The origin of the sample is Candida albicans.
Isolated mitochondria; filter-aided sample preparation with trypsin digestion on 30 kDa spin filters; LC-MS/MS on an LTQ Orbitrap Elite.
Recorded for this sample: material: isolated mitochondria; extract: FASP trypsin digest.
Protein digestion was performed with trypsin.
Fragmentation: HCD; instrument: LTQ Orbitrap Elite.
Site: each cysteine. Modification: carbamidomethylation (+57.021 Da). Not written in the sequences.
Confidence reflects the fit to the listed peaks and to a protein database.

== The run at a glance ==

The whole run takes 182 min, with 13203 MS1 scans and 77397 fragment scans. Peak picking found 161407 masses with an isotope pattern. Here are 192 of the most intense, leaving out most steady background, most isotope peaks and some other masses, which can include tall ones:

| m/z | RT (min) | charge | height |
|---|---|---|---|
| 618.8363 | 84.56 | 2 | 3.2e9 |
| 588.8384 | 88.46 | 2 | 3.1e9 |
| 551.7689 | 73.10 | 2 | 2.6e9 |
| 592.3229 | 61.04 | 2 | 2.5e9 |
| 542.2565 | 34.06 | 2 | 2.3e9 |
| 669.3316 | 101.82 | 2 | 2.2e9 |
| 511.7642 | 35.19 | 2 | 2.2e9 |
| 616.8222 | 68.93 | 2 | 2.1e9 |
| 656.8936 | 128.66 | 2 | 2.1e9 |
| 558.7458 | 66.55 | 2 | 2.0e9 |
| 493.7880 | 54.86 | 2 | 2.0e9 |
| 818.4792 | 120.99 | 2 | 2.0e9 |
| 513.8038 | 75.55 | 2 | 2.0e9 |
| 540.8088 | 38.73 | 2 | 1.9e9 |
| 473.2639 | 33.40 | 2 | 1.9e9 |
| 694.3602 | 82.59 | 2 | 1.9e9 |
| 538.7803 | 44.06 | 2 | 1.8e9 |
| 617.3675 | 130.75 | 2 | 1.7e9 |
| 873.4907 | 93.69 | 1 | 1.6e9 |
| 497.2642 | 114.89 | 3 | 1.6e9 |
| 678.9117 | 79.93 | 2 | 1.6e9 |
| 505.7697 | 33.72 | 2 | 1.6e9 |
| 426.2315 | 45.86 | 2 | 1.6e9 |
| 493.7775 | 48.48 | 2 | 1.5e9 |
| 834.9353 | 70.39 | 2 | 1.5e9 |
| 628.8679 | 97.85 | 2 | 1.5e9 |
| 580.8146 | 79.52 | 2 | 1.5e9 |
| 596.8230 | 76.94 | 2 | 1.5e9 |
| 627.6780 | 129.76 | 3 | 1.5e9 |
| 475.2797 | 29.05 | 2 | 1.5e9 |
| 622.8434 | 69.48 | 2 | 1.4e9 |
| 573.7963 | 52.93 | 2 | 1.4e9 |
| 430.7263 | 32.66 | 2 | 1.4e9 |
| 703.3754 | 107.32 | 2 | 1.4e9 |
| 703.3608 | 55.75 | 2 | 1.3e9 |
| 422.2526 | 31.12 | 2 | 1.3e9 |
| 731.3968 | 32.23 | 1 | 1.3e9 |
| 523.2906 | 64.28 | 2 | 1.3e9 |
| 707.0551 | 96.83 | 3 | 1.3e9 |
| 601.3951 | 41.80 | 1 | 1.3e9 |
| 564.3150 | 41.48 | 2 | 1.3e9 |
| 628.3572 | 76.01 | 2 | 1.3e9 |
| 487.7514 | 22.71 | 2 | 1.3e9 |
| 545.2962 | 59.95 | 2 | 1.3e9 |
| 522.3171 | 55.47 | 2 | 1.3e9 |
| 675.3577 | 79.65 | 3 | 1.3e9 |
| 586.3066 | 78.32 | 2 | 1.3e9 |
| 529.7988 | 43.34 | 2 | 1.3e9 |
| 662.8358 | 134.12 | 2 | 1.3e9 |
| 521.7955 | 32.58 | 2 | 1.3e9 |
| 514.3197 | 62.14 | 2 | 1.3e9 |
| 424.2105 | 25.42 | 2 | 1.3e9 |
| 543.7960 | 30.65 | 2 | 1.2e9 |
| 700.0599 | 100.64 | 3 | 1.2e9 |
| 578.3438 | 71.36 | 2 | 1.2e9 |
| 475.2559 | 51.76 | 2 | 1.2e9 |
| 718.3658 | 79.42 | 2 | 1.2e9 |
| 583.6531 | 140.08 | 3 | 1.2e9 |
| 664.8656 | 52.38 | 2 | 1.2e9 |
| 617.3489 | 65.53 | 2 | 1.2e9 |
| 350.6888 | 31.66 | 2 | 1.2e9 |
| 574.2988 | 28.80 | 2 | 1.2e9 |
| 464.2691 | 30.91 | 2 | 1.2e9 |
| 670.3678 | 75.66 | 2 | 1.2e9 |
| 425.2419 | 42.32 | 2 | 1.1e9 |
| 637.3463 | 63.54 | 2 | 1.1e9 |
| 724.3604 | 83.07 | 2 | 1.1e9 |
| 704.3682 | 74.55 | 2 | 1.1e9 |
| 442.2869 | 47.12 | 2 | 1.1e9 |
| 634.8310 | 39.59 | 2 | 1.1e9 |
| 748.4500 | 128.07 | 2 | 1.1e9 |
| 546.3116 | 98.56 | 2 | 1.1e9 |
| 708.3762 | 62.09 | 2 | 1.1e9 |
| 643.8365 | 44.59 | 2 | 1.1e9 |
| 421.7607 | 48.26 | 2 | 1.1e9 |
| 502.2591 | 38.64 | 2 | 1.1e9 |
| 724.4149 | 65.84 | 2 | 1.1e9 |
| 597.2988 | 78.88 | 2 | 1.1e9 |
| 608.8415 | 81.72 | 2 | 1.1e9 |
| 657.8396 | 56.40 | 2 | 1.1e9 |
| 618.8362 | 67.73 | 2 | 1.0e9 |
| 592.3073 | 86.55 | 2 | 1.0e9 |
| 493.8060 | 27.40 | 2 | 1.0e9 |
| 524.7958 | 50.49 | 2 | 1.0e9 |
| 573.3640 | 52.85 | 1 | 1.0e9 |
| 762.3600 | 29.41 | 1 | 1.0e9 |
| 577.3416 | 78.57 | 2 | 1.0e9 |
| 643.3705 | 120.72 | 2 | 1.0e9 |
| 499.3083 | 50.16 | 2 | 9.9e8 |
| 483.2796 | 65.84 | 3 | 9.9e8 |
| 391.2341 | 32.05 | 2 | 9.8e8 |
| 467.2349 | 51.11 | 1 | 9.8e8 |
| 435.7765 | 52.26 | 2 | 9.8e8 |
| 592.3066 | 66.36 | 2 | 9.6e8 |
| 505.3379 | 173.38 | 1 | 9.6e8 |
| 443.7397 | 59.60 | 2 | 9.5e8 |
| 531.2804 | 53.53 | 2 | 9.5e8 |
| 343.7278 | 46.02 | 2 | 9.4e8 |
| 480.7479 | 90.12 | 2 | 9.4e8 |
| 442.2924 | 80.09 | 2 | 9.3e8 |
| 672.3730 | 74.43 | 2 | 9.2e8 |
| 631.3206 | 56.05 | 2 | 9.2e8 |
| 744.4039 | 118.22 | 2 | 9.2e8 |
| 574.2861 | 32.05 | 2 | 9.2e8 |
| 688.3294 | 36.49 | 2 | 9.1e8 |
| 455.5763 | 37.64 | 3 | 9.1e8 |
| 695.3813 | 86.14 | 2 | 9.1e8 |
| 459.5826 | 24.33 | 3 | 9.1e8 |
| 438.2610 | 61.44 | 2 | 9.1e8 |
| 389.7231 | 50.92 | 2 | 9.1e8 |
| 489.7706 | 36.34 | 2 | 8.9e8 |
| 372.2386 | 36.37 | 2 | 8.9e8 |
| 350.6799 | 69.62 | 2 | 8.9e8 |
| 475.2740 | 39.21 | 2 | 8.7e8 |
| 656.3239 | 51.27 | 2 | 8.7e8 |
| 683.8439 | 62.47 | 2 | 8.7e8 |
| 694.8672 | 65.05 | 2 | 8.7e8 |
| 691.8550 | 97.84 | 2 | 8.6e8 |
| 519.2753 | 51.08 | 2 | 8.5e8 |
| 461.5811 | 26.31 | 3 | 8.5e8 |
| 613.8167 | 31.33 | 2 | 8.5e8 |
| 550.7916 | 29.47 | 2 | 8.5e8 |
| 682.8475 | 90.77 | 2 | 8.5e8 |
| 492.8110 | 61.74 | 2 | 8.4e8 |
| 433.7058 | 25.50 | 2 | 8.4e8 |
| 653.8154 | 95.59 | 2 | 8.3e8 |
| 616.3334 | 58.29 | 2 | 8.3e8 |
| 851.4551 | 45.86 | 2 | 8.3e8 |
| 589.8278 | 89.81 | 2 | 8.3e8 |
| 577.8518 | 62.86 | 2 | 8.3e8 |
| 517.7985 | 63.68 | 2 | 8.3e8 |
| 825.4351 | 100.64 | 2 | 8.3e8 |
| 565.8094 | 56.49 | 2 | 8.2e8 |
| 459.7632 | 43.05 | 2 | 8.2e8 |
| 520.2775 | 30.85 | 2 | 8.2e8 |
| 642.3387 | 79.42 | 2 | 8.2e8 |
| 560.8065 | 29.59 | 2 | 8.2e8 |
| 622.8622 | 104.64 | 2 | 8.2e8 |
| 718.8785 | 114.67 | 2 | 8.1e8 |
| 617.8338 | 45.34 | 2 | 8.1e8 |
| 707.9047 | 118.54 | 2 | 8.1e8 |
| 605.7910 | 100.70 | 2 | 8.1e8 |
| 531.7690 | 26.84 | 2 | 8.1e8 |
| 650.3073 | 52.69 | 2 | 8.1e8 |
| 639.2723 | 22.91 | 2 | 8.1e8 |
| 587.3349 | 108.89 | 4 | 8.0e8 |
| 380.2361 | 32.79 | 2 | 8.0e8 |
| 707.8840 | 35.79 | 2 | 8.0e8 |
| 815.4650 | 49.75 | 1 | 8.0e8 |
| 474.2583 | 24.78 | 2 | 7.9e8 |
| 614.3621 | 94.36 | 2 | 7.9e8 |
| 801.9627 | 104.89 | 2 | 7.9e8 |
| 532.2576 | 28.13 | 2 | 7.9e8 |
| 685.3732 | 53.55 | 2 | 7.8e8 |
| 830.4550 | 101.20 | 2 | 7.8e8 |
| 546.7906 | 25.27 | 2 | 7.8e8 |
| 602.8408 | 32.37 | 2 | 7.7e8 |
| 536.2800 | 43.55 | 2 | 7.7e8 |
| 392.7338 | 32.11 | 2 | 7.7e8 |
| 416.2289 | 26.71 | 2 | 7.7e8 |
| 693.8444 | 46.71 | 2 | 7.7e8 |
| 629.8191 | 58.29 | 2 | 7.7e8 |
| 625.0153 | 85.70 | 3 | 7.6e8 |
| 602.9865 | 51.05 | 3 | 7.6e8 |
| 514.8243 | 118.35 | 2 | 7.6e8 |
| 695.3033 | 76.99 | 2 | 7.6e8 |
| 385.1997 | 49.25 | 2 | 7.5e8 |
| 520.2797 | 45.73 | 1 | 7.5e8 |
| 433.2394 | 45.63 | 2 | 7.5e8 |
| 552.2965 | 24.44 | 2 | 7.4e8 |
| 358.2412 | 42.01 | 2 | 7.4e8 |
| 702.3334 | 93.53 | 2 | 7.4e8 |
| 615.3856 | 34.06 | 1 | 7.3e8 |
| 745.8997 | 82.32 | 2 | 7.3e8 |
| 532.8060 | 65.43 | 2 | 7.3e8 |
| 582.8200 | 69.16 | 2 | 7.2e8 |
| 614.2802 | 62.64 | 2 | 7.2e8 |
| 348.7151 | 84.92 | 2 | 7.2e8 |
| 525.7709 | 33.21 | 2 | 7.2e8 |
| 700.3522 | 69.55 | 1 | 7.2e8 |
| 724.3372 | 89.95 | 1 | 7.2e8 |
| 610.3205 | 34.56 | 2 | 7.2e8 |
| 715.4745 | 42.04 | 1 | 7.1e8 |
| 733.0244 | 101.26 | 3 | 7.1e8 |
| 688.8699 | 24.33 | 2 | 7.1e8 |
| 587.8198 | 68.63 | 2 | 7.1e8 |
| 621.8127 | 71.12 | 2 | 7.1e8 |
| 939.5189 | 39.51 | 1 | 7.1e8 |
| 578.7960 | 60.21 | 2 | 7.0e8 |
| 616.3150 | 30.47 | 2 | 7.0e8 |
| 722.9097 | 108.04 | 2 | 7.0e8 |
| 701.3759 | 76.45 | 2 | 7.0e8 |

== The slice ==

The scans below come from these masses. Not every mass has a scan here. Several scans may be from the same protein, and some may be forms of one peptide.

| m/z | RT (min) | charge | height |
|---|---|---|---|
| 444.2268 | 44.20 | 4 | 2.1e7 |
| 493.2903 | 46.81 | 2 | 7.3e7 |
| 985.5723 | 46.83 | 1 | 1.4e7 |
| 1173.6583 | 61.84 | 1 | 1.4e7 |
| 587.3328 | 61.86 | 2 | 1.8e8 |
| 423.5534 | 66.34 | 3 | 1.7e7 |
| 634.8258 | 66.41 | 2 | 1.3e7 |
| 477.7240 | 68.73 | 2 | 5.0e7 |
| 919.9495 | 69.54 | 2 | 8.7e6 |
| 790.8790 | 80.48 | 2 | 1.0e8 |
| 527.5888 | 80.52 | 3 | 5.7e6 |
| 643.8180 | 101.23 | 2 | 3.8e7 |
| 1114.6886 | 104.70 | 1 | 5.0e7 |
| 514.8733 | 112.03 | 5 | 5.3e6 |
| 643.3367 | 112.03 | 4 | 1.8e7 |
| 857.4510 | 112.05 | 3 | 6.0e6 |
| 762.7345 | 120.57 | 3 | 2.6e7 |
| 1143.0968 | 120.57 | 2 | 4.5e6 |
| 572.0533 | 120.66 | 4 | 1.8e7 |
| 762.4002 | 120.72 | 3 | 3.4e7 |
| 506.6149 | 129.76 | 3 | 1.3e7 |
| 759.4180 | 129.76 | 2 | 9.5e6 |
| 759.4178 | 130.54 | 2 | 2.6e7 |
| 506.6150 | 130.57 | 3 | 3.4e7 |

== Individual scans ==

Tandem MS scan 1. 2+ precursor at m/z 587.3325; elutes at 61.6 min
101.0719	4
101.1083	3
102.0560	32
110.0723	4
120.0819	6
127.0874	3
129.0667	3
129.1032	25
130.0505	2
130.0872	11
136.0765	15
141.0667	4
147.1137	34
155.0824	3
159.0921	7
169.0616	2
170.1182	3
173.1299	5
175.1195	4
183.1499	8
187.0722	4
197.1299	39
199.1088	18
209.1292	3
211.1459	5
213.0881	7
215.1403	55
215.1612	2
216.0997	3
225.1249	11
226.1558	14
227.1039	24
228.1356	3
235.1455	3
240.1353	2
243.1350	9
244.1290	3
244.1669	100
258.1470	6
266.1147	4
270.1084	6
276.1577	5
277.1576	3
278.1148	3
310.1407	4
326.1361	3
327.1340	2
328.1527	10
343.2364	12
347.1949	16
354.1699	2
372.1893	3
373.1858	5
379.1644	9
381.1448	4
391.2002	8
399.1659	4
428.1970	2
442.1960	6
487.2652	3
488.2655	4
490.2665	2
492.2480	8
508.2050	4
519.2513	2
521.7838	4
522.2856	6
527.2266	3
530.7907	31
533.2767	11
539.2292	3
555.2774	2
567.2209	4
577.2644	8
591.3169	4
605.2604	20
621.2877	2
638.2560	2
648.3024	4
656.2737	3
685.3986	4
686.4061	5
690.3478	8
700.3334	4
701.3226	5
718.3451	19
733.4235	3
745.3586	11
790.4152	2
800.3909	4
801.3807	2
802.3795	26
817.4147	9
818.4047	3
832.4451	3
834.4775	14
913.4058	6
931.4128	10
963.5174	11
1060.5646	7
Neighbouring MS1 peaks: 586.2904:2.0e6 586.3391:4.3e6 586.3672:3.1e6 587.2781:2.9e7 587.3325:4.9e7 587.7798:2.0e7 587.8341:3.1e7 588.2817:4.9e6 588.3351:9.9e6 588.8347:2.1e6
Explained peaks: 101.1083 is imm. K; 102.0560 is imm. E; 129.1032 is y1-H2O; 130.0872 is y1-NH3; 136.0765 is imm. Y; 147.1137 is y1; 183.1499 is a2; 211.1459 is b2; 226.1558 is y2-H2O; 244.1669 is y2; 310.1407 is PET-H2O internal; 328.1527 is PET internal; 343.2364 is y3; 379.1644 is TNY internal; 391.2002 is NYI internal; 442.1960 is PETN internal; 490.2665 is NYIV internal; 492.2480 is TNYI internal; 508.2050 is ETNY internal; 521.7838 is y9-H2O²⁺; 530.7907 is y9²⁺; 555.2774 is b5; 605.2604 is PETNY internal; 690.3478 is a6; 700.3334 is b6-H2O; 701.3226 is b6-NH3; 718.3451 is b6; 733.4235 is y6; 834.4775 is y7; 963.5174 is y8; 1060.5646 is y9
What it could be:
1. IPETNYIVPK (0.99)
Source protein: Lanosterol 14-alpha demethylase (ERG11, P10613)
Looks chimeric with: ELEGPDWAEK, 2+, precursor 587.28. Ions: 243.1350 is b2; 276.1577 is y2; 347.1949 is y3; 533.2767 is y4; 648.3024 is y5; 745.3586 is y6; 802.3795 is y7

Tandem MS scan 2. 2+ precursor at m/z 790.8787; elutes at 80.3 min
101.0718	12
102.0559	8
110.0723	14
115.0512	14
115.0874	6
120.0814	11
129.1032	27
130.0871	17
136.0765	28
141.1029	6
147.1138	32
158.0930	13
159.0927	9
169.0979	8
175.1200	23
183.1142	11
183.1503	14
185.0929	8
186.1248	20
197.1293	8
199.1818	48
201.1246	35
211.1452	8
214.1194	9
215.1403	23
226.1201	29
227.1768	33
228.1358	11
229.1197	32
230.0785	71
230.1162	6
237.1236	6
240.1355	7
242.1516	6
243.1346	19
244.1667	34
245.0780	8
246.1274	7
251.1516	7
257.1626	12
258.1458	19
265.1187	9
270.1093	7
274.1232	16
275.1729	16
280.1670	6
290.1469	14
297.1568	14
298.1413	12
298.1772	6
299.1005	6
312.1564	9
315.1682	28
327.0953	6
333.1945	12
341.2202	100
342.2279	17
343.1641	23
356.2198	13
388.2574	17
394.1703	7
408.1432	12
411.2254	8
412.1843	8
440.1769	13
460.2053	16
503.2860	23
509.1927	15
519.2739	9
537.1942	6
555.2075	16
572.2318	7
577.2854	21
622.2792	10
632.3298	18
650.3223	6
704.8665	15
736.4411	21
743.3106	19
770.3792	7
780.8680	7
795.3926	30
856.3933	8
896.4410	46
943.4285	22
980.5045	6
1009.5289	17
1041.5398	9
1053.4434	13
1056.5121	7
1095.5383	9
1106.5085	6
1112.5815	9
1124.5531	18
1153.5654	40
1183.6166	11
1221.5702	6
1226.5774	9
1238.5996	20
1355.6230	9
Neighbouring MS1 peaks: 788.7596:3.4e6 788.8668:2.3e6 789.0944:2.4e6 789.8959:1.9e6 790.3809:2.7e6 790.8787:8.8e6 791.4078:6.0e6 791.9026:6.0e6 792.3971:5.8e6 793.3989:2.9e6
Explained peaks: 101.0718 is imm. Q; 102.0559 is imm. E; 115.0512 is b2; 129.1032 is y1-H2O; 130.0871 is y1-NH3; 136.0765 is imm. Y; 147.1138 is y1; 230.0785 is b3; 257.1626 is y2-H2O; 258.1458 is y2-NH3; 275.1729 is y2; 315.1682 is a4; 343.1641 is b4; 388.2574 is y3; 408.1432 is YED internal; 440.1769 is b5-NH3; 503.2860 is y4; 509.1927 is TYED internal; 555.2075 is b6-NH3; 572.2318 is b6; 632.3298 is y5; 795.3926 is y6; 896.4410 is y7; 1009.5289 is y8; 1124.5531 is y9; 1221.5702 is y10-NH3; 1238.5996 is y10
What it could be:
1. GGDLNDLTYEDLQK (0.99)
Source protein: Lanosterol 14-alpha demethylase (ERG11, P10613)

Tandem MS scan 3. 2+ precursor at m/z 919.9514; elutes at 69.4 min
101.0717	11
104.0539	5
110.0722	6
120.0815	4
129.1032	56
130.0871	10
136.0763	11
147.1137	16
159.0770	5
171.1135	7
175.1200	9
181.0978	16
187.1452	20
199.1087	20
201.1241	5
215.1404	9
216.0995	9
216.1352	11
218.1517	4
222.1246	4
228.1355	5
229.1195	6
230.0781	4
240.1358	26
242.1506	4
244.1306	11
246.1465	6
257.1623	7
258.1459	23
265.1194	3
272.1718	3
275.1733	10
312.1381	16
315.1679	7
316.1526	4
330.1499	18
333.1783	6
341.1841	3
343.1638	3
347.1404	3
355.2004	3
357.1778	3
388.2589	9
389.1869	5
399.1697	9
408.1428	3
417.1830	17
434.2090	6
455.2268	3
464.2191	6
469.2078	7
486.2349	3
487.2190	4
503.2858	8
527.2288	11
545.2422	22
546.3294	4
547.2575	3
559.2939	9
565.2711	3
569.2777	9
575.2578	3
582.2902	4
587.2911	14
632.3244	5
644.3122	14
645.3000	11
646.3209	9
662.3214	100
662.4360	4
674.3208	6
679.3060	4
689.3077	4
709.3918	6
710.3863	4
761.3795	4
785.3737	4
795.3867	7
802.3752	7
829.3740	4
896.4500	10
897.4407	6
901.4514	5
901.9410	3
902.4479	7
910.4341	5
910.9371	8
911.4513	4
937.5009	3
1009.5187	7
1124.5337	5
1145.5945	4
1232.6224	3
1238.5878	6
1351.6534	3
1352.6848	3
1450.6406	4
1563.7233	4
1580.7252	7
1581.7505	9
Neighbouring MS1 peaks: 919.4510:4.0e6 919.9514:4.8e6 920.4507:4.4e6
Explained peaks: 101.0717 is imm. Q; 129.1032 is y1-H2O; 130.0871 is y1-NH3; 136.0763 is imm. Y; 147.1137 is y1; 230.0781 is GGD internal; 240.1358 is b2-H2O; 257.1623 is y2-H2O; 258.1459 is b2; 275.1733 is y2; 315.1679 is b3; 343.1638 is DLN internal; 357.1778 is DLQ internal; 388.2589 is y3; 408.1428 is YED internal; 469.2078 is b5-H2O; 487.2190 is b5; 503.2858 is y4; 582.2902 is b6-H2O; 632.3244 is y5; 795.3867 is y6; 829.3740 is b8; 896.4500 is y7; 910.4341 is precursor-H2O²⁺; 910.9371 is precursor-NH3²⁺; 1009.5187 is y8; 1124.5337 is y9; 1238.5878 is y10; 1351.6534 is y11; 1450.6406 is b13; 1563.7233 is b14; 1580.7252 is y14
What it could be:
1. EKGGDLNDLTYEDLQK via the M+1 peak (0.99)
Source protein: Lanosterol 14-alpha demethylase (ERG11, P10613)

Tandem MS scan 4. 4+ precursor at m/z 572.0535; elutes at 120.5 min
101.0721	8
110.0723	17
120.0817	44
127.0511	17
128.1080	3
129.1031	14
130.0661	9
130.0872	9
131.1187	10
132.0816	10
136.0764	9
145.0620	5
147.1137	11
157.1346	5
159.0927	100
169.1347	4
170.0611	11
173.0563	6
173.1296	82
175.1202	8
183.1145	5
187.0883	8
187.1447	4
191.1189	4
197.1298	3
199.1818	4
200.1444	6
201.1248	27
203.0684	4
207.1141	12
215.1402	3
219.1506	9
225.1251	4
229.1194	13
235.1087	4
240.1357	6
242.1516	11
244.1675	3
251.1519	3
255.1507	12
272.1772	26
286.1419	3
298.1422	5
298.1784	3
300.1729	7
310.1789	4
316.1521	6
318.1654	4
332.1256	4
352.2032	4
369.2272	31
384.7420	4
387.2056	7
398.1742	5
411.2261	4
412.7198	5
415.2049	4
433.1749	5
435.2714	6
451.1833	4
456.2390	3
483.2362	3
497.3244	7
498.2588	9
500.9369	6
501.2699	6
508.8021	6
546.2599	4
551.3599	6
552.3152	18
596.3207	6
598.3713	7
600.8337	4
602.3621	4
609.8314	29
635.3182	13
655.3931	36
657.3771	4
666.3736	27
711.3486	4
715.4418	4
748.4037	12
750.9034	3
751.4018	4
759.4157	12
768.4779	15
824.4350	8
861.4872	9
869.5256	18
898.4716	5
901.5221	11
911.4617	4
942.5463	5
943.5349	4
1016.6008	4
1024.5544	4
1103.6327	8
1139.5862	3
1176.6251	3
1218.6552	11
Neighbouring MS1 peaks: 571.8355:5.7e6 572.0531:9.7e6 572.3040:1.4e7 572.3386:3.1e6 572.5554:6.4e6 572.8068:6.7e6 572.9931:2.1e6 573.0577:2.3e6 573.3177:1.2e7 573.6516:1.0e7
Explained peaks: 110.0723 is imm. H; 129.1031 is y1-H2O; 130.0872 is y1-NH3; 136.0764 is imm. Y; 145.0620 is a2; 147.1137 is y1; 173.0563 is b2; 286.1419 is b3; 310.1789 is y2; 318.1654 is y5²⁺; 411.2261 is y3; 498.2588 is y4; 635.3182 is y5; 748.4037 is y6; 750.9034 is y13-NH3²⁺; 751.4018 is y13-NH3²⁺+i; 759.4157 is y13²⁺; 861.4872 is y7; 1176.6251 is y10
What it could be:
1. GDIDPNRDLIDSLLIHSTYK (0.90)
Source protein: Lanosterol 14-alpha demethylase (ERG11, P10613)

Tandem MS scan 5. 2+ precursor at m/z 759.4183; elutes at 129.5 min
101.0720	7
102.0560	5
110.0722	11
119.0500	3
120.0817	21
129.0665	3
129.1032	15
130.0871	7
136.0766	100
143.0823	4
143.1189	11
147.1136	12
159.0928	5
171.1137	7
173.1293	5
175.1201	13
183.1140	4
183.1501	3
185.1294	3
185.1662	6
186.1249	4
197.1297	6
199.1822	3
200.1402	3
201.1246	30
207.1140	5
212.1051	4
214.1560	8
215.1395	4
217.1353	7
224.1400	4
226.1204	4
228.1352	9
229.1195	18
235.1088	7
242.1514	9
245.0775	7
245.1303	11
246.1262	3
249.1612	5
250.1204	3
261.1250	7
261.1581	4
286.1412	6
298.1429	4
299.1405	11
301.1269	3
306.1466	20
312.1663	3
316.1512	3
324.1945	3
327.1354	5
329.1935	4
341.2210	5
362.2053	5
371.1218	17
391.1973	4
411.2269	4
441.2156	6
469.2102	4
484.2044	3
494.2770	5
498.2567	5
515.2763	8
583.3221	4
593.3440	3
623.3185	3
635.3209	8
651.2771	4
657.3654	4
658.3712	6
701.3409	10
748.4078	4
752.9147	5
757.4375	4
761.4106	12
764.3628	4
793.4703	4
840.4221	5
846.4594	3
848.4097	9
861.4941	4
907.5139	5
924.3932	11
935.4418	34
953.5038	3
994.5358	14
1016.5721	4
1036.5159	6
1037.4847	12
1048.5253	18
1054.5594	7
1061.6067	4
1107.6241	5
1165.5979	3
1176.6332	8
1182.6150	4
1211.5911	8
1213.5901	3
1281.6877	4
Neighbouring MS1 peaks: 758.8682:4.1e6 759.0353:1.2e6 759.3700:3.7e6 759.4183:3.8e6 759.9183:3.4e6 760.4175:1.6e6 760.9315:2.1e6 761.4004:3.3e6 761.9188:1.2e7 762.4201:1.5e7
Relative to scan 4, this peptide measures about 767.36 Da lighter. Shared peaks include that scan's y1, y3, y4, y5, y6, y7 and y10.
Explained peaks: 110.0722 is imm. H; 129.1032 is y1-H2O; 130.0871 is y1-NH3; 136.0766 is imm. Y; 147.1136 is y1; 201.1246 is a2; 229.1195 is b2; 298.1429 is IDS-H2O internal; 316.1512 is IDS internal; 324.1945 is b3-H2O; 411.2269 is y3; 498.2567 is y4; 635.3209 is y5; 748.4078 is y6; 861.4941 is y7; 1061.6067 is y9; 1107.6241 is b10; 1176.6332 is y10
What it could be:
1. DLIDSLLIHSTYK (0.99)
Source protein: Lanosterol 14-alpha demethylase (ERG11, P10613)
Looks chimeric with: AAYYISFGEWGPR, 2+, precursor 758.87. Ions: 143.0823 is b2; 175.1201 is y1; 306.1466 is b3; 329.1935 is y3; 469.2102 is b4; 515.2763 is y4; 701.3409 is y6; 848.4097 is y7; 935.4418 is y8; 1048.5253 is y9; 1211.5911 is y10

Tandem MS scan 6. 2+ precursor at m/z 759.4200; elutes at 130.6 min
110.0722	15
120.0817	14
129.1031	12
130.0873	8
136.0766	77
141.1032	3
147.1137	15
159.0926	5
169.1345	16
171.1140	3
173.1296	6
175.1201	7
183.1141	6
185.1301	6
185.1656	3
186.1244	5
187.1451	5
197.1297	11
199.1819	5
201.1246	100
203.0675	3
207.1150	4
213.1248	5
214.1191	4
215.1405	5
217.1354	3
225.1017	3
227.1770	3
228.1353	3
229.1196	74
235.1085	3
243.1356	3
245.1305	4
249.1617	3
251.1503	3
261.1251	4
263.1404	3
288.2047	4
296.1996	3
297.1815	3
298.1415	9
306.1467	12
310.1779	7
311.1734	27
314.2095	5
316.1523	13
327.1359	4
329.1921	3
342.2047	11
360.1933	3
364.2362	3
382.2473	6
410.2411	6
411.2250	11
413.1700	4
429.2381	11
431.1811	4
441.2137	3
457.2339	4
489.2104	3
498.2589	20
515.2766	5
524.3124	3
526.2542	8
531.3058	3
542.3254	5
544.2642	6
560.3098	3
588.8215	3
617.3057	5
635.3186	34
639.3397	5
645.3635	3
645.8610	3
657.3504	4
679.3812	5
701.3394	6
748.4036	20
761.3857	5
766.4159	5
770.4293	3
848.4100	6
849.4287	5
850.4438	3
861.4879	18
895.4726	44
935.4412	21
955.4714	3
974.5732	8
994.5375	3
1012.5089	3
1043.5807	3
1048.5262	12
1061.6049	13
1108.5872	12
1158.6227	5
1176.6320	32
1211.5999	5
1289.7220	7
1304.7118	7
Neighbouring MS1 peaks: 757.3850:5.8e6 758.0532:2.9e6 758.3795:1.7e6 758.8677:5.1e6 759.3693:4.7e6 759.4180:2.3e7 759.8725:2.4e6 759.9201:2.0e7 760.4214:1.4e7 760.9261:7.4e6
Same precursor as scan 5. Shared peaks include scan 5's y1, y3, y4, y5, y6, y7, y9 and y10.
Explained peaks: 110.0722 is imm. H; 129.1031 is y1-H2O; 130.0873 is y1-NH3; 136.0766 is imm. Y; 147.1137 is y1; 199.1819 is LI-CO internal; 201.1246 is a2; 203.0675 is DS internal; 225.1017 is HS internal; 227.1770 is LI internal; 229.1196 is b2; 251.1503 is IH internal; 298.1415 is IDS-H2O internal; 310.1779 is y2; 314.2095 is a3; 316.1523 is IDS internal; 342.2047 is b3; 364.2362 is LIH internal; 411.2250 is y3; 429.2381 is a4; 457.2339 is b4; 489.2104 is HSTY internal; 498.2589 is y4; 526.2542 is b5-H2O; 531.3058 is y9²⁺; 544.2642 is b5; 588.8215 is y10²⁺; 617.3057 is y5-H2O; 635.3186 is y5; 639.3397 is b6-H2O; 645.3635 is y11²⁺; 645.8610 is y11²⁺+i; 657.3504 is b6; 748.4036 is y6; 770.4293 is b7; 861.4879 is y7; 974.5732 is y8; 1061.6049 is y9; 1158.6227 is y10-H2O; 1176.6320 is y10; 1289.7220 is y11
What it could be:
1. DLIDSLLIHSTYK (0.99)
Source protein: Lanosterol 14-alpha demethylase (ERG11, P10613)
Looks chimeric with: AAYYISFGEWGPR, 2+, precursor 758.87. Ions: 175.1201 is y1; 306.1467 is b3; 515.2766 is y4; 701.3394 is y6; 848.4100 is y7; 935.4412 is y8; 1048.5262 is y9; 1211.5999 is y10

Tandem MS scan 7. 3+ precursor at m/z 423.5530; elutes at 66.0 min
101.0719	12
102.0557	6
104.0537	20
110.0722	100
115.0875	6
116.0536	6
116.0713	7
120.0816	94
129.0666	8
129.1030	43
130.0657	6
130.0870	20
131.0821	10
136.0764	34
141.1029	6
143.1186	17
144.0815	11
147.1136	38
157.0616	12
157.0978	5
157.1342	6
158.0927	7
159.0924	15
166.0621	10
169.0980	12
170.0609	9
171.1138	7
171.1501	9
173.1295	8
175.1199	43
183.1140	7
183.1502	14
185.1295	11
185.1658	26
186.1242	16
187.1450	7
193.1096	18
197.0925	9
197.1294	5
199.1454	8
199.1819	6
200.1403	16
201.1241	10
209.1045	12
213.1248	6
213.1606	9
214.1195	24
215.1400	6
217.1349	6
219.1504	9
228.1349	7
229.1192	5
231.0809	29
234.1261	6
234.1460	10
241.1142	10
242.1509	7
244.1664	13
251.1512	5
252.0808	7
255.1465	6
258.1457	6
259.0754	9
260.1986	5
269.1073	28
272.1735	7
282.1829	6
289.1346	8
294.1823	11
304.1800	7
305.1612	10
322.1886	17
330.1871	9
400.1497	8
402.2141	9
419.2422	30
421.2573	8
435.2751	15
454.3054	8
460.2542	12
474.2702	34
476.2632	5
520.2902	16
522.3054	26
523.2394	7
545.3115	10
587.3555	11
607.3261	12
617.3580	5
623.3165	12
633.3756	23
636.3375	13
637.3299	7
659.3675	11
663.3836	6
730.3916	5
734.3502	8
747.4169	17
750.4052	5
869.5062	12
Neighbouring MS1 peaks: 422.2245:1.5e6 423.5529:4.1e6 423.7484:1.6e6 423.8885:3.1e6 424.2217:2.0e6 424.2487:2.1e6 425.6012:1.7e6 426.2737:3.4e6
Explained peaks: 104.0537 is imm. M; 110.0722 is imm. H; 120.0816 is imm. F; 158.0927 is y1-NH3; 175.1199 is y1; 241.1142 is a2; 269.1073 is b2; 304.1800 is y2-H2O; 305.1612 is y2-NH3; 322.1886 is y2; 330.1871 is y5²⁺; 400.1497 is b3; 435.2751 is y3; 522.3054 is y4; 659.3675 is y5; 869.5062 is y7
What it could be:
1. MHMPLHSIFR (0.99)
Source protein: Lanosterol 14-alpha demethylase (ERG11, P10613)
Looks chimeric with: VNLTPFR, 2+, precursor 423.75. Ions: 214.1195 is b2; 419.2422 is y3; 520.2902 is y4; 633.3756 is y5; 747.4169 is y6

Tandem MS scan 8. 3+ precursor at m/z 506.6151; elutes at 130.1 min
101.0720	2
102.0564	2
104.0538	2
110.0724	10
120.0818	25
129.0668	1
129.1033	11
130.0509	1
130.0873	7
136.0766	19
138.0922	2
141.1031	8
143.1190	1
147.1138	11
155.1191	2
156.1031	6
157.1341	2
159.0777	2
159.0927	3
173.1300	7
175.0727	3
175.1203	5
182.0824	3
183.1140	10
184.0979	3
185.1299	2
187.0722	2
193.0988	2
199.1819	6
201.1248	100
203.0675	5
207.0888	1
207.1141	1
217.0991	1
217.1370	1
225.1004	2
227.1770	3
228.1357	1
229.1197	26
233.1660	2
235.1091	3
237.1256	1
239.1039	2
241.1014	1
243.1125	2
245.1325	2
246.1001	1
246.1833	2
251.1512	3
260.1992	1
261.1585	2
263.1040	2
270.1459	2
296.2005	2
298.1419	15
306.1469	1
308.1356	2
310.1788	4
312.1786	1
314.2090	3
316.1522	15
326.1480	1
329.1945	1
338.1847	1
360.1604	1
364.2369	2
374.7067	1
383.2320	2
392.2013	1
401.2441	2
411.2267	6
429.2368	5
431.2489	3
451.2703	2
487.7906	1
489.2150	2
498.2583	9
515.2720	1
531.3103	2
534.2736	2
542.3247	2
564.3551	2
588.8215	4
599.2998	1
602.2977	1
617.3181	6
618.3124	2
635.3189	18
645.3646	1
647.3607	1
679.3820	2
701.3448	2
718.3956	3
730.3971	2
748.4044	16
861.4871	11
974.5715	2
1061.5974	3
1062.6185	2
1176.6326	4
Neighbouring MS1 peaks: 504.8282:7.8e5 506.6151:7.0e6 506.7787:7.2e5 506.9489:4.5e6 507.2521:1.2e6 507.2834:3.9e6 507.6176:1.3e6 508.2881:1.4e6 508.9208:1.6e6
The same neutral mass as scan 5, in a different charge state. Recurring here: that scan's y1, y3, y4, y5, y6, y7, y9 and y10.
Explained peaks: 110.0724 is imm. H; 129.1033 is y1-H2O; 130.0873 is y1-NH3; 136.0766 is imm. Y; 147.1138 is y1; 175.0727 is DS-CO internal; 199.1819 is LI-CO internal; 201.1248 is a2; 203.0675 is DS internal; 207.0888 is HS-H2O internal; 225.1004 is HS internal; 227.1770 is LI internal; 229.1197 is b2; 251.1512 is IH internal; 298.1419 is IDS-H2O internal; 308.1356 is HST-H2O internal; 310.1788 is y2; 314.2090 is a3; 316.1522 is IDS internal; 326.1480 is HST internal; 338.1847 is IHS internal; 364.2369 is LIH internal; 374.7067 is y6²⁺; 411.2267 is y3; 429.2368 is LIDS internal; 431.2489 is y7²⁺; 451.2703 is LIHS internal; 487.7906 is y8²⁺; 489.2150 is HSTY internal; 498.2583 is y4; 531.3103 is y9²⁺; 588.8215 is y10²⁺; 635.3189 is y5; 645.3646 is y11²⁺; 730.3971 is y6-H2O; 748.4044 is y6; 861.4871 is y7; 974.5715 is y8; 1061.5974 is y9; 1176.6326 is y10
What it could be:
1. DLIDSLLIHSTYK (0.99)
Source protein: Lanosterol 14-alpha demethylase (ERG11, P10613)

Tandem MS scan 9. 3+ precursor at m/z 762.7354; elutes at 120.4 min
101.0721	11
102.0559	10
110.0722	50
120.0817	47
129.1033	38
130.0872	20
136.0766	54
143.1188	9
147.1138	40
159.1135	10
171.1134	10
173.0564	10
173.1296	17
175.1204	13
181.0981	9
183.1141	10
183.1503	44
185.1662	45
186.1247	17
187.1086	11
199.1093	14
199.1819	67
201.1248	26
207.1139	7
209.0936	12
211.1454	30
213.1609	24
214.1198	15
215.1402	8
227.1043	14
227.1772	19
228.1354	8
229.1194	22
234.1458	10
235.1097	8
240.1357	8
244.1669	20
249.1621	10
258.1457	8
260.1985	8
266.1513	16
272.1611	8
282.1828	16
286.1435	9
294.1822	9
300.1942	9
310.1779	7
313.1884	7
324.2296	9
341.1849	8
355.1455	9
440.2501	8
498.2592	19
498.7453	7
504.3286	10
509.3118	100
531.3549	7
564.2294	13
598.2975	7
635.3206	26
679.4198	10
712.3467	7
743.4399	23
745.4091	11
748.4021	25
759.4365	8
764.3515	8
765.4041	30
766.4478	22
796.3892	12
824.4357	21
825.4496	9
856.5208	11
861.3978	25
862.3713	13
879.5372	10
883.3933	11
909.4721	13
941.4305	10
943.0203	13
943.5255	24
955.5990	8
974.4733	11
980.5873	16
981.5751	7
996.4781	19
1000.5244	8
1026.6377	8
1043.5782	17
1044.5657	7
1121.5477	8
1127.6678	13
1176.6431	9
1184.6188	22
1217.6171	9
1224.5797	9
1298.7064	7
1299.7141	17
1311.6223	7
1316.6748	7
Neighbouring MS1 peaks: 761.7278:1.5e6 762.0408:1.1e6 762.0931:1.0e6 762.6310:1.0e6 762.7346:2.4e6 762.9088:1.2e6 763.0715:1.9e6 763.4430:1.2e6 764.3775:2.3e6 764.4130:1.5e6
Explained peaks: 110.0722 is imm. H; 129.1033 is y1-H2O; 130.0872 is y1-NH3; 136.0766 is imm. Y; 147.1138 is y1; 173.0564 is b2; 258.1457 is a3; 286.1435 is b3; 310.1779 is y2; 498.2592 is y4; 498.7453 is b9²⁺; 635.3206 is y5; 748.4021 is y6; 883.3933 is b8; 943.0203 is y16²⁺; 943.5255 is y16²⁺+i; 996.4781 is b9; 1000.5244 is y17²⁺; 1044.5657 is y9-NH3; 1176.6431 is y10; 1224.5797 is b11; 1311.6223 is b12
What it could be:
1. GDIDPNRDLIDSLLIHSTYK via the M+1 peak (0.99)
Source protein: Lanosterol 14-alpha demethylase (ERG11, P10613)

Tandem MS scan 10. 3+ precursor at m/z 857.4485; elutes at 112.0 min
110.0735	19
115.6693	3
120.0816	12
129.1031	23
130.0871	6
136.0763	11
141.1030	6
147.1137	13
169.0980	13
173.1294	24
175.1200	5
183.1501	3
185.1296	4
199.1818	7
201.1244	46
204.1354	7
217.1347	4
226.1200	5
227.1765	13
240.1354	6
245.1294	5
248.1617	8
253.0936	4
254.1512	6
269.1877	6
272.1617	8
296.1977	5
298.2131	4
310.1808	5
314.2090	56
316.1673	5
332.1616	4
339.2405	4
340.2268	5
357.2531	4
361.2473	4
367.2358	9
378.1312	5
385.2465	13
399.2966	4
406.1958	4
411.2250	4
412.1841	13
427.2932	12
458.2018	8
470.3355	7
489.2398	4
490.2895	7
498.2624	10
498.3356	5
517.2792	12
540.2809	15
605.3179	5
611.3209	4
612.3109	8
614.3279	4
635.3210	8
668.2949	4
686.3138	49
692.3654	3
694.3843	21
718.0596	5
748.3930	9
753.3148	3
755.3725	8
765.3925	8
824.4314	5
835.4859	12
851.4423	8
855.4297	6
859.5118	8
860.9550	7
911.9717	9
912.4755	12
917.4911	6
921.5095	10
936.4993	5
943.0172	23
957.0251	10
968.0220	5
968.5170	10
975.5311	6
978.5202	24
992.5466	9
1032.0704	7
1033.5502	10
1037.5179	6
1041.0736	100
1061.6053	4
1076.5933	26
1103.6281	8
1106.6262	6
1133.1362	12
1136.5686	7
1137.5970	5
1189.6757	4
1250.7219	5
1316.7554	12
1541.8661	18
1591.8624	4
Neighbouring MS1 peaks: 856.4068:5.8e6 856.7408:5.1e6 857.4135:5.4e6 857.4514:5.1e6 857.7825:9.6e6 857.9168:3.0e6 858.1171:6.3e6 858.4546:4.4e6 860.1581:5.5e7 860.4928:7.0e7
Compared with scan 4, this peptide measures about 285.14 Da heavier. Shared peaks include that scan's y1, y2, y3, y4 and y5. Shifted by that mass: that scan's b2 to 458.2018 (b4 here).
Explained peaks: 110.0735 is imm. H; 129.1031 is y1-H2O; 130.0871 is y1-NH3; 136.0763 is imm. Y; 147.1137 is y1; 296.1977 is SLL-H2O internal; 310.1808 is y2; 314.2090 is SLL internal; 411.2250 is y3; 427.2932 is SLLI internal; 458.2018 is b4; 498.2624 is y4; 635.3210 is y5; 686.3138 is b6; 755.3725 is b13²⁺; 851.4423 is precursor-H2O³⁺; 855.4297 is b15²⁺; 911.9717 is b16²⁺; 912.4755 is b16²⁺+i; 943.0172 is y16²⁺; 968.5170 is b17²⁺; 1061.6053 is y9
What it could be:
1. ERGDIDPNRDLIDSLLIHSTYK (0.90)
Source protein: Lanosterol 14-alpha demethylase (ERG11, P10613)

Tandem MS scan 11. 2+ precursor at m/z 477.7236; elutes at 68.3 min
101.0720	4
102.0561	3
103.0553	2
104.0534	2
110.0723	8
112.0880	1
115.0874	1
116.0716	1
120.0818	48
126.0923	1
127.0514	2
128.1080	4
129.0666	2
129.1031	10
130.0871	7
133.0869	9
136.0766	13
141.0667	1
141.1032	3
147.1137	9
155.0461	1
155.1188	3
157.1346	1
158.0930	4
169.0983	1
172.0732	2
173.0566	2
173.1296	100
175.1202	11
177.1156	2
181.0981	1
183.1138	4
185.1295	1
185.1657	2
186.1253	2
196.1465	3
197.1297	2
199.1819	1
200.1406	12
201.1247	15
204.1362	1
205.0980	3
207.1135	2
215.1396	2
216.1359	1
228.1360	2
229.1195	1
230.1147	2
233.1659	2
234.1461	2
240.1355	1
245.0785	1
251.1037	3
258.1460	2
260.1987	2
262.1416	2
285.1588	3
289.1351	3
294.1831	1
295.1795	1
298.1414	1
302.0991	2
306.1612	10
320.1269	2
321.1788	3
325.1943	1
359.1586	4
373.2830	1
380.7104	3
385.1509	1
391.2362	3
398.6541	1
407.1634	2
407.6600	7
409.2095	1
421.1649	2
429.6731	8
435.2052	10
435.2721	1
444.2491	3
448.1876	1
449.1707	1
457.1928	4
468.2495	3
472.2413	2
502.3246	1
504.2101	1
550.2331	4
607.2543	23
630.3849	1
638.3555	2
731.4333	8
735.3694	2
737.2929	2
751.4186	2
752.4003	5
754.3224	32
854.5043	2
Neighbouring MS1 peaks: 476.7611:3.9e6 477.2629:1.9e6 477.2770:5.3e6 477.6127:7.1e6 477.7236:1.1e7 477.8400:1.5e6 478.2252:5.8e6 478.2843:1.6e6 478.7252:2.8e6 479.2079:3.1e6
Explained peaks: 102.0561 is imm. E; 104.0534 is imm. M; 112.0880 is imm. R-NH3; 120.0818 is imm. F; 158.0930 is y1-NH3; 173.0566 is GD internal; 173.1296 is a2; 175.1202 is y1; 183.1138 is b2-H2O; 201.1247 is b2; 205.0980 is FG internal; 245.0785 is DE internal; 289.1351 is y2-NH3; 302.0991 is GDE internal; 306.1612 is y2; 320.1269 is FGD internal; 435.2052 is y3; 449.1707 is FGDE internal; 550.2331 is y4; 607.2543 is y5; 737.2929 is y6-NH3; 754.3224 is y6
What it could be:
1. SLFGDEMR (0.99)
Source protein: Lanosterol 14-alpha demethylase (ERG11, P10613)

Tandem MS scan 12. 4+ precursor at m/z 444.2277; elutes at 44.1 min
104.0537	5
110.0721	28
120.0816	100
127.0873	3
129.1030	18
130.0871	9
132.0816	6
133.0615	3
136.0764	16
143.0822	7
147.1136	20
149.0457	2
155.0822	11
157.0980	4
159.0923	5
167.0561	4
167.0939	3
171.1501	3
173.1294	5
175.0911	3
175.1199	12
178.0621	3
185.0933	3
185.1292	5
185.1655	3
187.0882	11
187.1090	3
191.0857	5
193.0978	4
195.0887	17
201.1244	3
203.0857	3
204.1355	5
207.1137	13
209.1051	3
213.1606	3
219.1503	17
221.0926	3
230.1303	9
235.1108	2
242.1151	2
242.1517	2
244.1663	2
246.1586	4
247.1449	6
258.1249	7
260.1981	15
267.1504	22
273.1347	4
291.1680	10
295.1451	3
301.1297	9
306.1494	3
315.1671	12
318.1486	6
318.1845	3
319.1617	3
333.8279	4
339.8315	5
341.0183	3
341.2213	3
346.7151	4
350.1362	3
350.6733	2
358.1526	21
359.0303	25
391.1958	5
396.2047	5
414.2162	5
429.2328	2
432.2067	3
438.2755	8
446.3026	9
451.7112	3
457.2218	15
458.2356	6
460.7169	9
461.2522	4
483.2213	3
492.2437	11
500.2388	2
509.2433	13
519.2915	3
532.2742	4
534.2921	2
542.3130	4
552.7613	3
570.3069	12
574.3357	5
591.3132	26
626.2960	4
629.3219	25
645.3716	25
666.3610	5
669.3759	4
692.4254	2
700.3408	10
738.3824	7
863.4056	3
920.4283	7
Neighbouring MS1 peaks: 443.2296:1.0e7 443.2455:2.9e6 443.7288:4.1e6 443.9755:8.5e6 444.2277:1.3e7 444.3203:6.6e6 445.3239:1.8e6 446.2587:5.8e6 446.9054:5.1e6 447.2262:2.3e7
Explained peaks: 110.0721 is imm. H; 136.0764 is imm. Y; 167.0939 is a2; 175.1199 is y1; 195.0887 is b2; 242.1151 is SPG internal; 306.1494 is y5-H2O²⁺; 318.1486 is PGY internal; 339.8315 is y9³⁺; 350.6733 is y6²⁺; 358.1526 is b3; 391.1958 is y3; 432.2067 is y7²⁺; 451.7112 is y8-H2O²⁺; 457.2218 is b4; 460.7169 is y8²⁺; 492.2437 is y4; 500.2388 is y9-H2O²⁺; 509.2433 is y9²⁺; 542.3130 is a5; 552.7613 is y10²⁺; 570.3069 is b5; 669.3759 is b6; 700.3408 is y6; 863.4056 is y7; 920.4283 is y8
What it could be:
1. GHYVLVSPGYAHTSER via the M+1 peak (0.99)
Source protein: Lanosterol 14-alpha demethylase (ERG11, P10613)

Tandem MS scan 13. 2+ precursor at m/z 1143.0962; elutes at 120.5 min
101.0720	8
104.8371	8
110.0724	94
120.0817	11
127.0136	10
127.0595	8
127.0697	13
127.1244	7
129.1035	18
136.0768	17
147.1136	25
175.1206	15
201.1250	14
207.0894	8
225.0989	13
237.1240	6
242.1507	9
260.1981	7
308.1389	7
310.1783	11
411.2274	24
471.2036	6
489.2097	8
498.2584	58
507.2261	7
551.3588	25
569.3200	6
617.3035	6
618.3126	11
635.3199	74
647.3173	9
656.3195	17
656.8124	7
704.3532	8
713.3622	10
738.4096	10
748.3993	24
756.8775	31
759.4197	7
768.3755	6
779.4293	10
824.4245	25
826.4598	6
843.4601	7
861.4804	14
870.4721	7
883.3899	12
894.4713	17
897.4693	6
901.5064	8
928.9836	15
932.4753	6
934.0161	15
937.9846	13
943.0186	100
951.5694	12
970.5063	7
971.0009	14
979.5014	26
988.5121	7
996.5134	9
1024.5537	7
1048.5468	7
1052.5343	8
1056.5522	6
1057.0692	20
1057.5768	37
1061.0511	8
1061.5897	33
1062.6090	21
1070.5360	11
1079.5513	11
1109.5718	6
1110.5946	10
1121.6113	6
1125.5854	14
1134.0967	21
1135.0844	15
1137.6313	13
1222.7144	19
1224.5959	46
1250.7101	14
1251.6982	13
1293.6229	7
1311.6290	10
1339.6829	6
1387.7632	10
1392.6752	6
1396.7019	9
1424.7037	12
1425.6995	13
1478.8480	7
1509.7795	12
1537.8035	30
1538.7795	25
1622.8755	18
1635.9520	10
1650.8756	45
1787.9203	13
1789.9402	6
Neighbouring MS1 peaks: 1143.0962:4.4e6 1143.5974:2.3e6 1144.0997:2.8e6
Same neutral mass as scan 4, at another charge and at about the same time. Shared peaks include that scan's y1, y2, y3, y4, y5, y6, y7 and y13²⁺.
Explained peaks: 110.0724 is imm. H; 129.1035 is y1-H2O; 136.0768 is imm. Y; 147.1136 is y1; 201.1250 is SL internal; 207.0894 is HS-H2O internal; 225.0989 is HS internal; 310.1783 is y2; 411.2274 is y3; 489.2097 is HSTY internal; 498.2584 is y4; 617.3035 is y5-H2O; 635.3199 is y5; 647.3173 is b12-H2O²⁺; 656.3195 is b12²⁺; 704.3532 is b13-NH3²⁺; 748.3993 is y6; 759.4197 is y13²⁺; 768.3755 is b7; 843.4601 is y7-H2O; 861.4804 is y7; 883.3899 is b8; 894.4713 is b16²⁺; 928.9836 is b17-H2O²⁺; 934.0161 is y16-H2O²⁺; 937.9846 is b17²⁺; 943.0186 is y16²⁺; 979.5014 is b18-H2O²⁺; 988.5121 is b18²⁺; 1048.5468 is y18-NH3²⁺; 1057.0692 is y18²⁺; 1057.5768 is y18²⁺+i; 1061.0511 is b19-H2O²⁺; 1061.5897 is y9; 1109.5718 is b10; 1134.0967 is precursor-H2O²⁺; 1224.5959 is b11; 1293.6229 is b12-H2O; 1311.6290 is b12; 1424.7037 is b13; 1425.6995 is b13+i; 1537.8035 is b14; 1622.8755 is a15; 1650.8756 is b15; 1787.9203 is b16
What it could be:
1. GDIDPNRDLIDSLLIHSTYK (0.99)
Source protein: Lanosterol 14-alpha demethylase (ERG11, P10613)

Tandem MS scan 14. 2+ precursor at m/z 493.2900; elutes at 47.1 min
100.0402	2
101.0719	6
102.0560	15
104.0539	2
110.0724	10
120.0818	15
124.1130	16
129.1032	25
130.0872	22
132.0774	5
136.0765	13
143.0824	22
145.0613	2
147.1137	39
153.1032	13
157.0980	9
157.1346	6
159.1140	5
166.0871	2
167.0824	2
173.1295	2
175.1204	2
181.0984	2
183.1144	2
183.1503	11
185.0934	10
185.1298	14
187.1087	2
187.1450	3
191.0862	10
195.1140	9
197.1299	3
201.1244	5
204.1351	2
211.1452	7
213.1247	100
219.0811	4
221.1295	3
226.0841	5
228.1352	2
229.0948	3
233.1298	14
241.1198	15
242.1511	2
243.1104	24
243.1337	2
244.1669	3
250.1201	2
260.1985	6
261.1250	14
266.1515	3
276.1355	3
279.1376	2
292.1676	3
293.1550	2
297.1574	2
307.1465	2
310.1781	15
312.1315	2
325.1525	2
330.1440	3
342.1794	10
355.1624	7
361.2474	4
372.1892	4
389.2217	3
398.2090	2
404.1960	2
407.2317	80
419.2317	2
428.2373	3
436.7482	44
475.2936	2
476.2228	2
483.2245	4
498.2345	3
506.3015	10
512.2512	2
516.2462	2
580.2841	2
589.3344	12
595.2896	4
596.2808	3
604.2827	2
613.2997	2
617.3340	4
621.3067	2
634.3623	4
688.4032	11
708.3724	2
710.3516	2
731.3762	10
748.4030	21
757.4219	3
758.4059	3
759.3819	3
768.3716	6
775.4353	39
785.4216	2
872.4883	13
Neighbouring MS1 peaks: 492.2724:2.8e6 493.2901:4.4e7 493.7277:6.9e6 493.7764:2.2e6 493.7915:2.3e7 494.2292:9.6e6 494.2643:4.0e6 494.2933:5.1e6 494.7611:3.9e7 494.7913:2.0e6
Explained peaks: 129.1032 is y1-H2O; 130.0872 is y1-NH3; 147.1137 is y1; 183.1503 is a2; 211.1452 is b2; 260.1985 is y2; 312.1315 is NNT-H2O internal; 330.1440 is NNT internal; 361.2474 is y3; 398.2090 is PSVN internal; 428.2373 is y8-NH3²⁺; 436.7482 is y8²⁺; 475.2936 is y4; 512.2512 is PSVNN internal; 589.3344 is y5; 613.2997 is PSVNNT internal; 688.4032 is y6; 708.3724 is b7-H2O; 757.4219 is y7-H2O; 758.4059 is y7-NH3; 775.4353 is y7; 872.4883 is y8
What it could be:
1. LPSVNNTIK (0.99)
Source protein: Lanosterol 14-alpha demethylase (ERG11, P10613)

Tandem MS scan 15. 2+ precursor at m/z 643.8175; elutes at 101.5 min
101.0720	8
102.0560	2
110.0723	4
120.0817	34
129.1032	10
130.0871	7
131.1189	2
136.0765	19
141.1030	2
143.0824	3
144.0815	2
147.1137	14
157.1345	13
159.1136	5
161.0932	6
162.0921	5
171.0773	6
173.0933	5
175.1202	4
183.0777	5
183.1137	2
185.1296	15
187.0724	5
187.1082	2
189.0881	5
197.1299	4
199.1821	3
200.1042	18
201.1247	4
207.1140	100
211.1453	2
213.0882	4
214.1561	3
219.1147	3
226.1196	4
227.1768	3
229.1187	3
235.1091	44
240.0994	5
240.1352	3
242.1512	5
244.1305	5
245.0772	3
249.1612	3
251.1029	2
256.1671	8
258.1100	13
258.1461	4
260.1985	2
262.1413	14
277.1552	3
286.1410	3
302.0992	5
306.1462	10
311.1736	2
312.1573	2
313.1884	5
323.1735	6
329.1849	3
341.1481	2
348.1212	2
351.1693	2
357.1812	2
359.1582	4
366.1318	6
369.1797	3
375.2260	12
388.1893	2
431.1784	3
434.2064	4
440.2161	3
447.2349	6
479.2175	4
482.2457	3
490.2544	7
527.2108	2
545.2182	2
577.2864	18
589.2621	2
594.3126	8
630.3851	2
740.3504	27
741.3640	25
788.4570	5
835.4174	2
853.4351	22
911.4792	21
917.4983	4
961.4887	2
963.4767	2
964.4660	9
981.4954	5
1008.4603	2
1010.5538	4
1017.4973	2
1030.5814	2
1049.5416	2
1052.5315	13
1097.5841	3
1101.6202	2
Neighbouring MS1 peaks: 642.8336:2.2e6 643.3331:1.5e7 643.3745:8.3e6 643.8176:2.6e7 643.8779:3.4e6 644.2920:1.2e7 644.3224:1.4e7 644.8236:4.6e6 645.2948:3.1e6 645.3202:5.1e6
Explained peaks: 101.0720 is imm. Q; 120.0817 is imm. F; 129.1032 is y1-H2O; 130.0871 is y1-NH3; 136.0765 is imm. Y; 147.1137 is y1; 200.1042 is AQ internal; 201.1247 is DL-CO internal; 207.1140 is a2; 214.1561 is QL-CO internal; 219.1147 is FA internal; 229.1187 is DL internal; 235.1091 is b2; 242.1512 is QL internal; 244.1305 is y2-H2O; 249.1612 is LY-CO internal; 251.1029 is YS internal; 262.1413 is y2; 277.1552 is LY internal; 306.1462 is b3; 313.1884 is AQL internal; 348.1212 is YSD-H2O internal; 366.1318 is YSD internal; 375.2260 is y3; 431.1784 is SDLD internal; 434.2064 is b4; 479.2175 is LYSD internal; 482.2457 is y8-H2O²⁺; 490.2544 is y4; 577.2864 is y5; 740.3504 is y6; 835.4174 is y7-H2O; 853.4351 is y7; 963.4767 is y8-H2O; 964.4660 is y8-NH3; 981.4954 is y8; 1052.5315 is y9
What it could be:
1. SFAQLYSDLDK (0.99)
Source protein: Lanosterol 14-alpha demethylase (ERG11, P10613)
Looks chimeric with: TSSVGLFFGAGSR, 2+, precursor 643.33. Ions: 175.1202 is y1; 189.0881 is b2; 447.2349 is y5; 911.4792 is y9; 1010.5538 is y10; 1097.5841 is y11

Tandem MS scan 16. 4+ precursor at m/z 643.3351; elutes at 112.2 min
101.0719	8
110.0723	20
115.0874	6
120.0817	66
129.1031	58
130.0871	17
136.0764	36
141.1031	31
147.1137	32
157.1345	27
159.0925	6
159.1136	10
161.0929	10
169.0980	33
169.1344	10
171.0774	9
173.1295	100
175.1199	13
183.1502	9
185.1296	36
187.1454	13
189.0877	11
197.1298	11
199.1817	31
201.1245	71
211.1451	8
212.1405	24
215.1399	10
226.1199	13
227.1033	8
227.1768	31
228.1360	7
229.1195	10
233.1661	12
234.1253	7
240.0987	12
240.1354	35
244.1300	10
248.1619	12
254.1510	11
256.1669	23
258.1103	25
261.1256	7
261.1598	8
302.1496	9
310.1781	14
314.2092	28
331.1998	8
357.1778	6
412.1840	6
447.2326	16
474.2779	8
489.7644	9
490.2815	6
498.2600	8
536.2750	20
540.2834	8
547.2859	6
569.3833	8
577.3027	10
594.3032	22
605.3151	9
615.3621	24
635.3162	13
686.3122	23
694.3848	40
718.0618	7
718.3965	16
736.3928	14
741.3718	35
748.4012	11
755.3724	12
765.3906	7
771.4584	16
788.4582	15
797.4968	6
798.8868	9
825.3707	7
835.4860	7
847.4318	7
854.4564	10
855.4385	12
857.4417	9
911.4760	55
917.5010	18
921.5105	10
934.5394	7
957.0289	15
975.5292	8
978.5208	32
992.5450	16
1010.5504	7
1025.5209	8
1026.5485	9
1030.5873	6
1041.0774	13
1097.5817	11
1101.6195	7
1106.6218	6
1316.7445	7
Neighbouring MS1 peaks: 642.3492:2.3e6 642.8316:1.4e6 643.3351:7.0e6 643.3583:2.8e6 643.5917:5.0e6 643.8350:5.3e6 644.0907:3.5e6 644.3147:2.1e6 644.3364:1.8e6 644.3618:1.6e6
Same neutral mass as scan 10, in a different charge state and at about the same time. Recurring here: scan 10's b6, b13²⁺, b15²⁺, y1, y2, y4 and y5.
Explained peaks: 110.0723 is imm. H; 129.1031 is y1-H2O; 130.0871 is y1-NH3; 136.0764 is imm. Y; 147.1137 is y1; 310.1781 is y2; 498.2600 is y4; 635.3162 is y5; 686.3122 is b6; 748.4012 is y6; 755.3724 is b13²⁺; 798.8868 is b14²⁺; 855.4385 is b15²⁺
What it could be:
1. ERGDIDPNRDLIDSLLIHSTYK (0.90)
Source protein: Lanosterol 14-alpha demethylase (ERG11, P10613)
Looks chimeric with: TSSVGLFFGAGSR, 2+, precursor 643.34. Ions: 175.1199 is y1; 189.0877 is b2; 447.2326 is y5; 594.3032 is y6; 741.3718 is y7; 854.4564 is y8; 911.4760 is y9; 1010.5504 is y10; 1097.5817 is y11

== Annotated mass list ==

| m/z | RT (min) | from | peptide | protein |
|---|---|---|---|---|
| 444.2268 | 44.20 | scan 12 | GHYVLVSPGYAHTSER via the M+1 peak | ERG11 |
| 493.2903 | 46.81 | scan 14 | LPSVNNTIK | ERG11 |
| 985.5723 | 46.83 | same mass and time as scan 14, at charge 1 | LPSVNNTIK | ERG11 |
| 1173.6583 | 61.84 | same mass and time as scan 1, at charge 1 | IPETNYIVPK | ERG11 |
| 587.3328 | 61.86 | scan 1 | IPETNYIVPK | ERG11 |
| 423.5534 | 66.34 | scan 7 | MHMPLHSIFR | ERG11 |
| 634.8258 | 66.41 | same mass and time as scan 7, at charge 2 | MHMPLHSIFR | ERG11 |
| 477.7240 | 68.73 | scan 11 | SLFGDEMR | ERG11 |
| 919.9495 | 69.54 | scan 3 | EKGGDLNDLTYEDLQK via the M+1 peak | ERG11 |
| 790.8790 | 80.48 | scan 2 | GGDLNDLTYEDLQK | ERG11 |
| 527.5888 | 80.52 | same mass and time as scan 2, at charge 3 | GGDLNDLTYEDLQK | ERG11 |
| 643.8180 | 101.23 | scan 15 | SFAQLYSDLDK | ERG11 |
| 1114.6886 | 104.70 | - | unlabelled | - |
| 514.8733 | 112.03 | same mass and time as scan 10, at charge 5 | ERGDIDPNRDLIDSLLIHSTYK | ERG11 |
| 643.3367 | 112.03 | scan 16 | ERGDIDPNRDLIDSLLIHSTYK | ERG11 |
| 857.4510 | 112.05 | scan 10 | ERGDIDPNRDLIDSLLIHSTYK | ERG11 |
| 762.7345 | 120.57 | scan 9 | GDIDPNRDLIDSLLIHSTYK via the M+1 peak | ERG11 |
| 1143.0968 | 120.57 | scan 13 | GDIDPNRDLIDSLLIHSTYK | ERG11 |
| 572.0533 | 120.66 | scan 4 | GDIDPNRDLIDSLLIHSTYK | ERG11 |
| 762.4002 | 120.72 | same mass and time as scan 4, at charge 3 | GDIDPNRDLIDSLLIHSTYK | ERG11 |
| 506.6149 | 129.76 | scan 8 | DLIDSLLIHSTYK | ERG11 |
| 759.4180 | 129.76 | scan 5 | DLIDSLLIHSTYK | ERG11 |
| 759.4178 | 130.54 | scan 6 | DLIDSLLIHSTYK | ERG11 |
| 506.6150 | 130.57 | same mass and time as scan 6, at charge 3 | DLIDSLLIHSTYK | ERG11 |

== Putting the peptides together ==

- Scans 1, 2, 3, 4, 5, 6, 7, 8, 9, 10, 11, 12, 13, 14, 15 and 16: 11 peptides of Lanosterol 14-alpha demethylase (ERG11, P10613). These scans cover residues 203-210, 216-226, 266-287, 343-367, 372-381 and 389-414 of its 528 residues.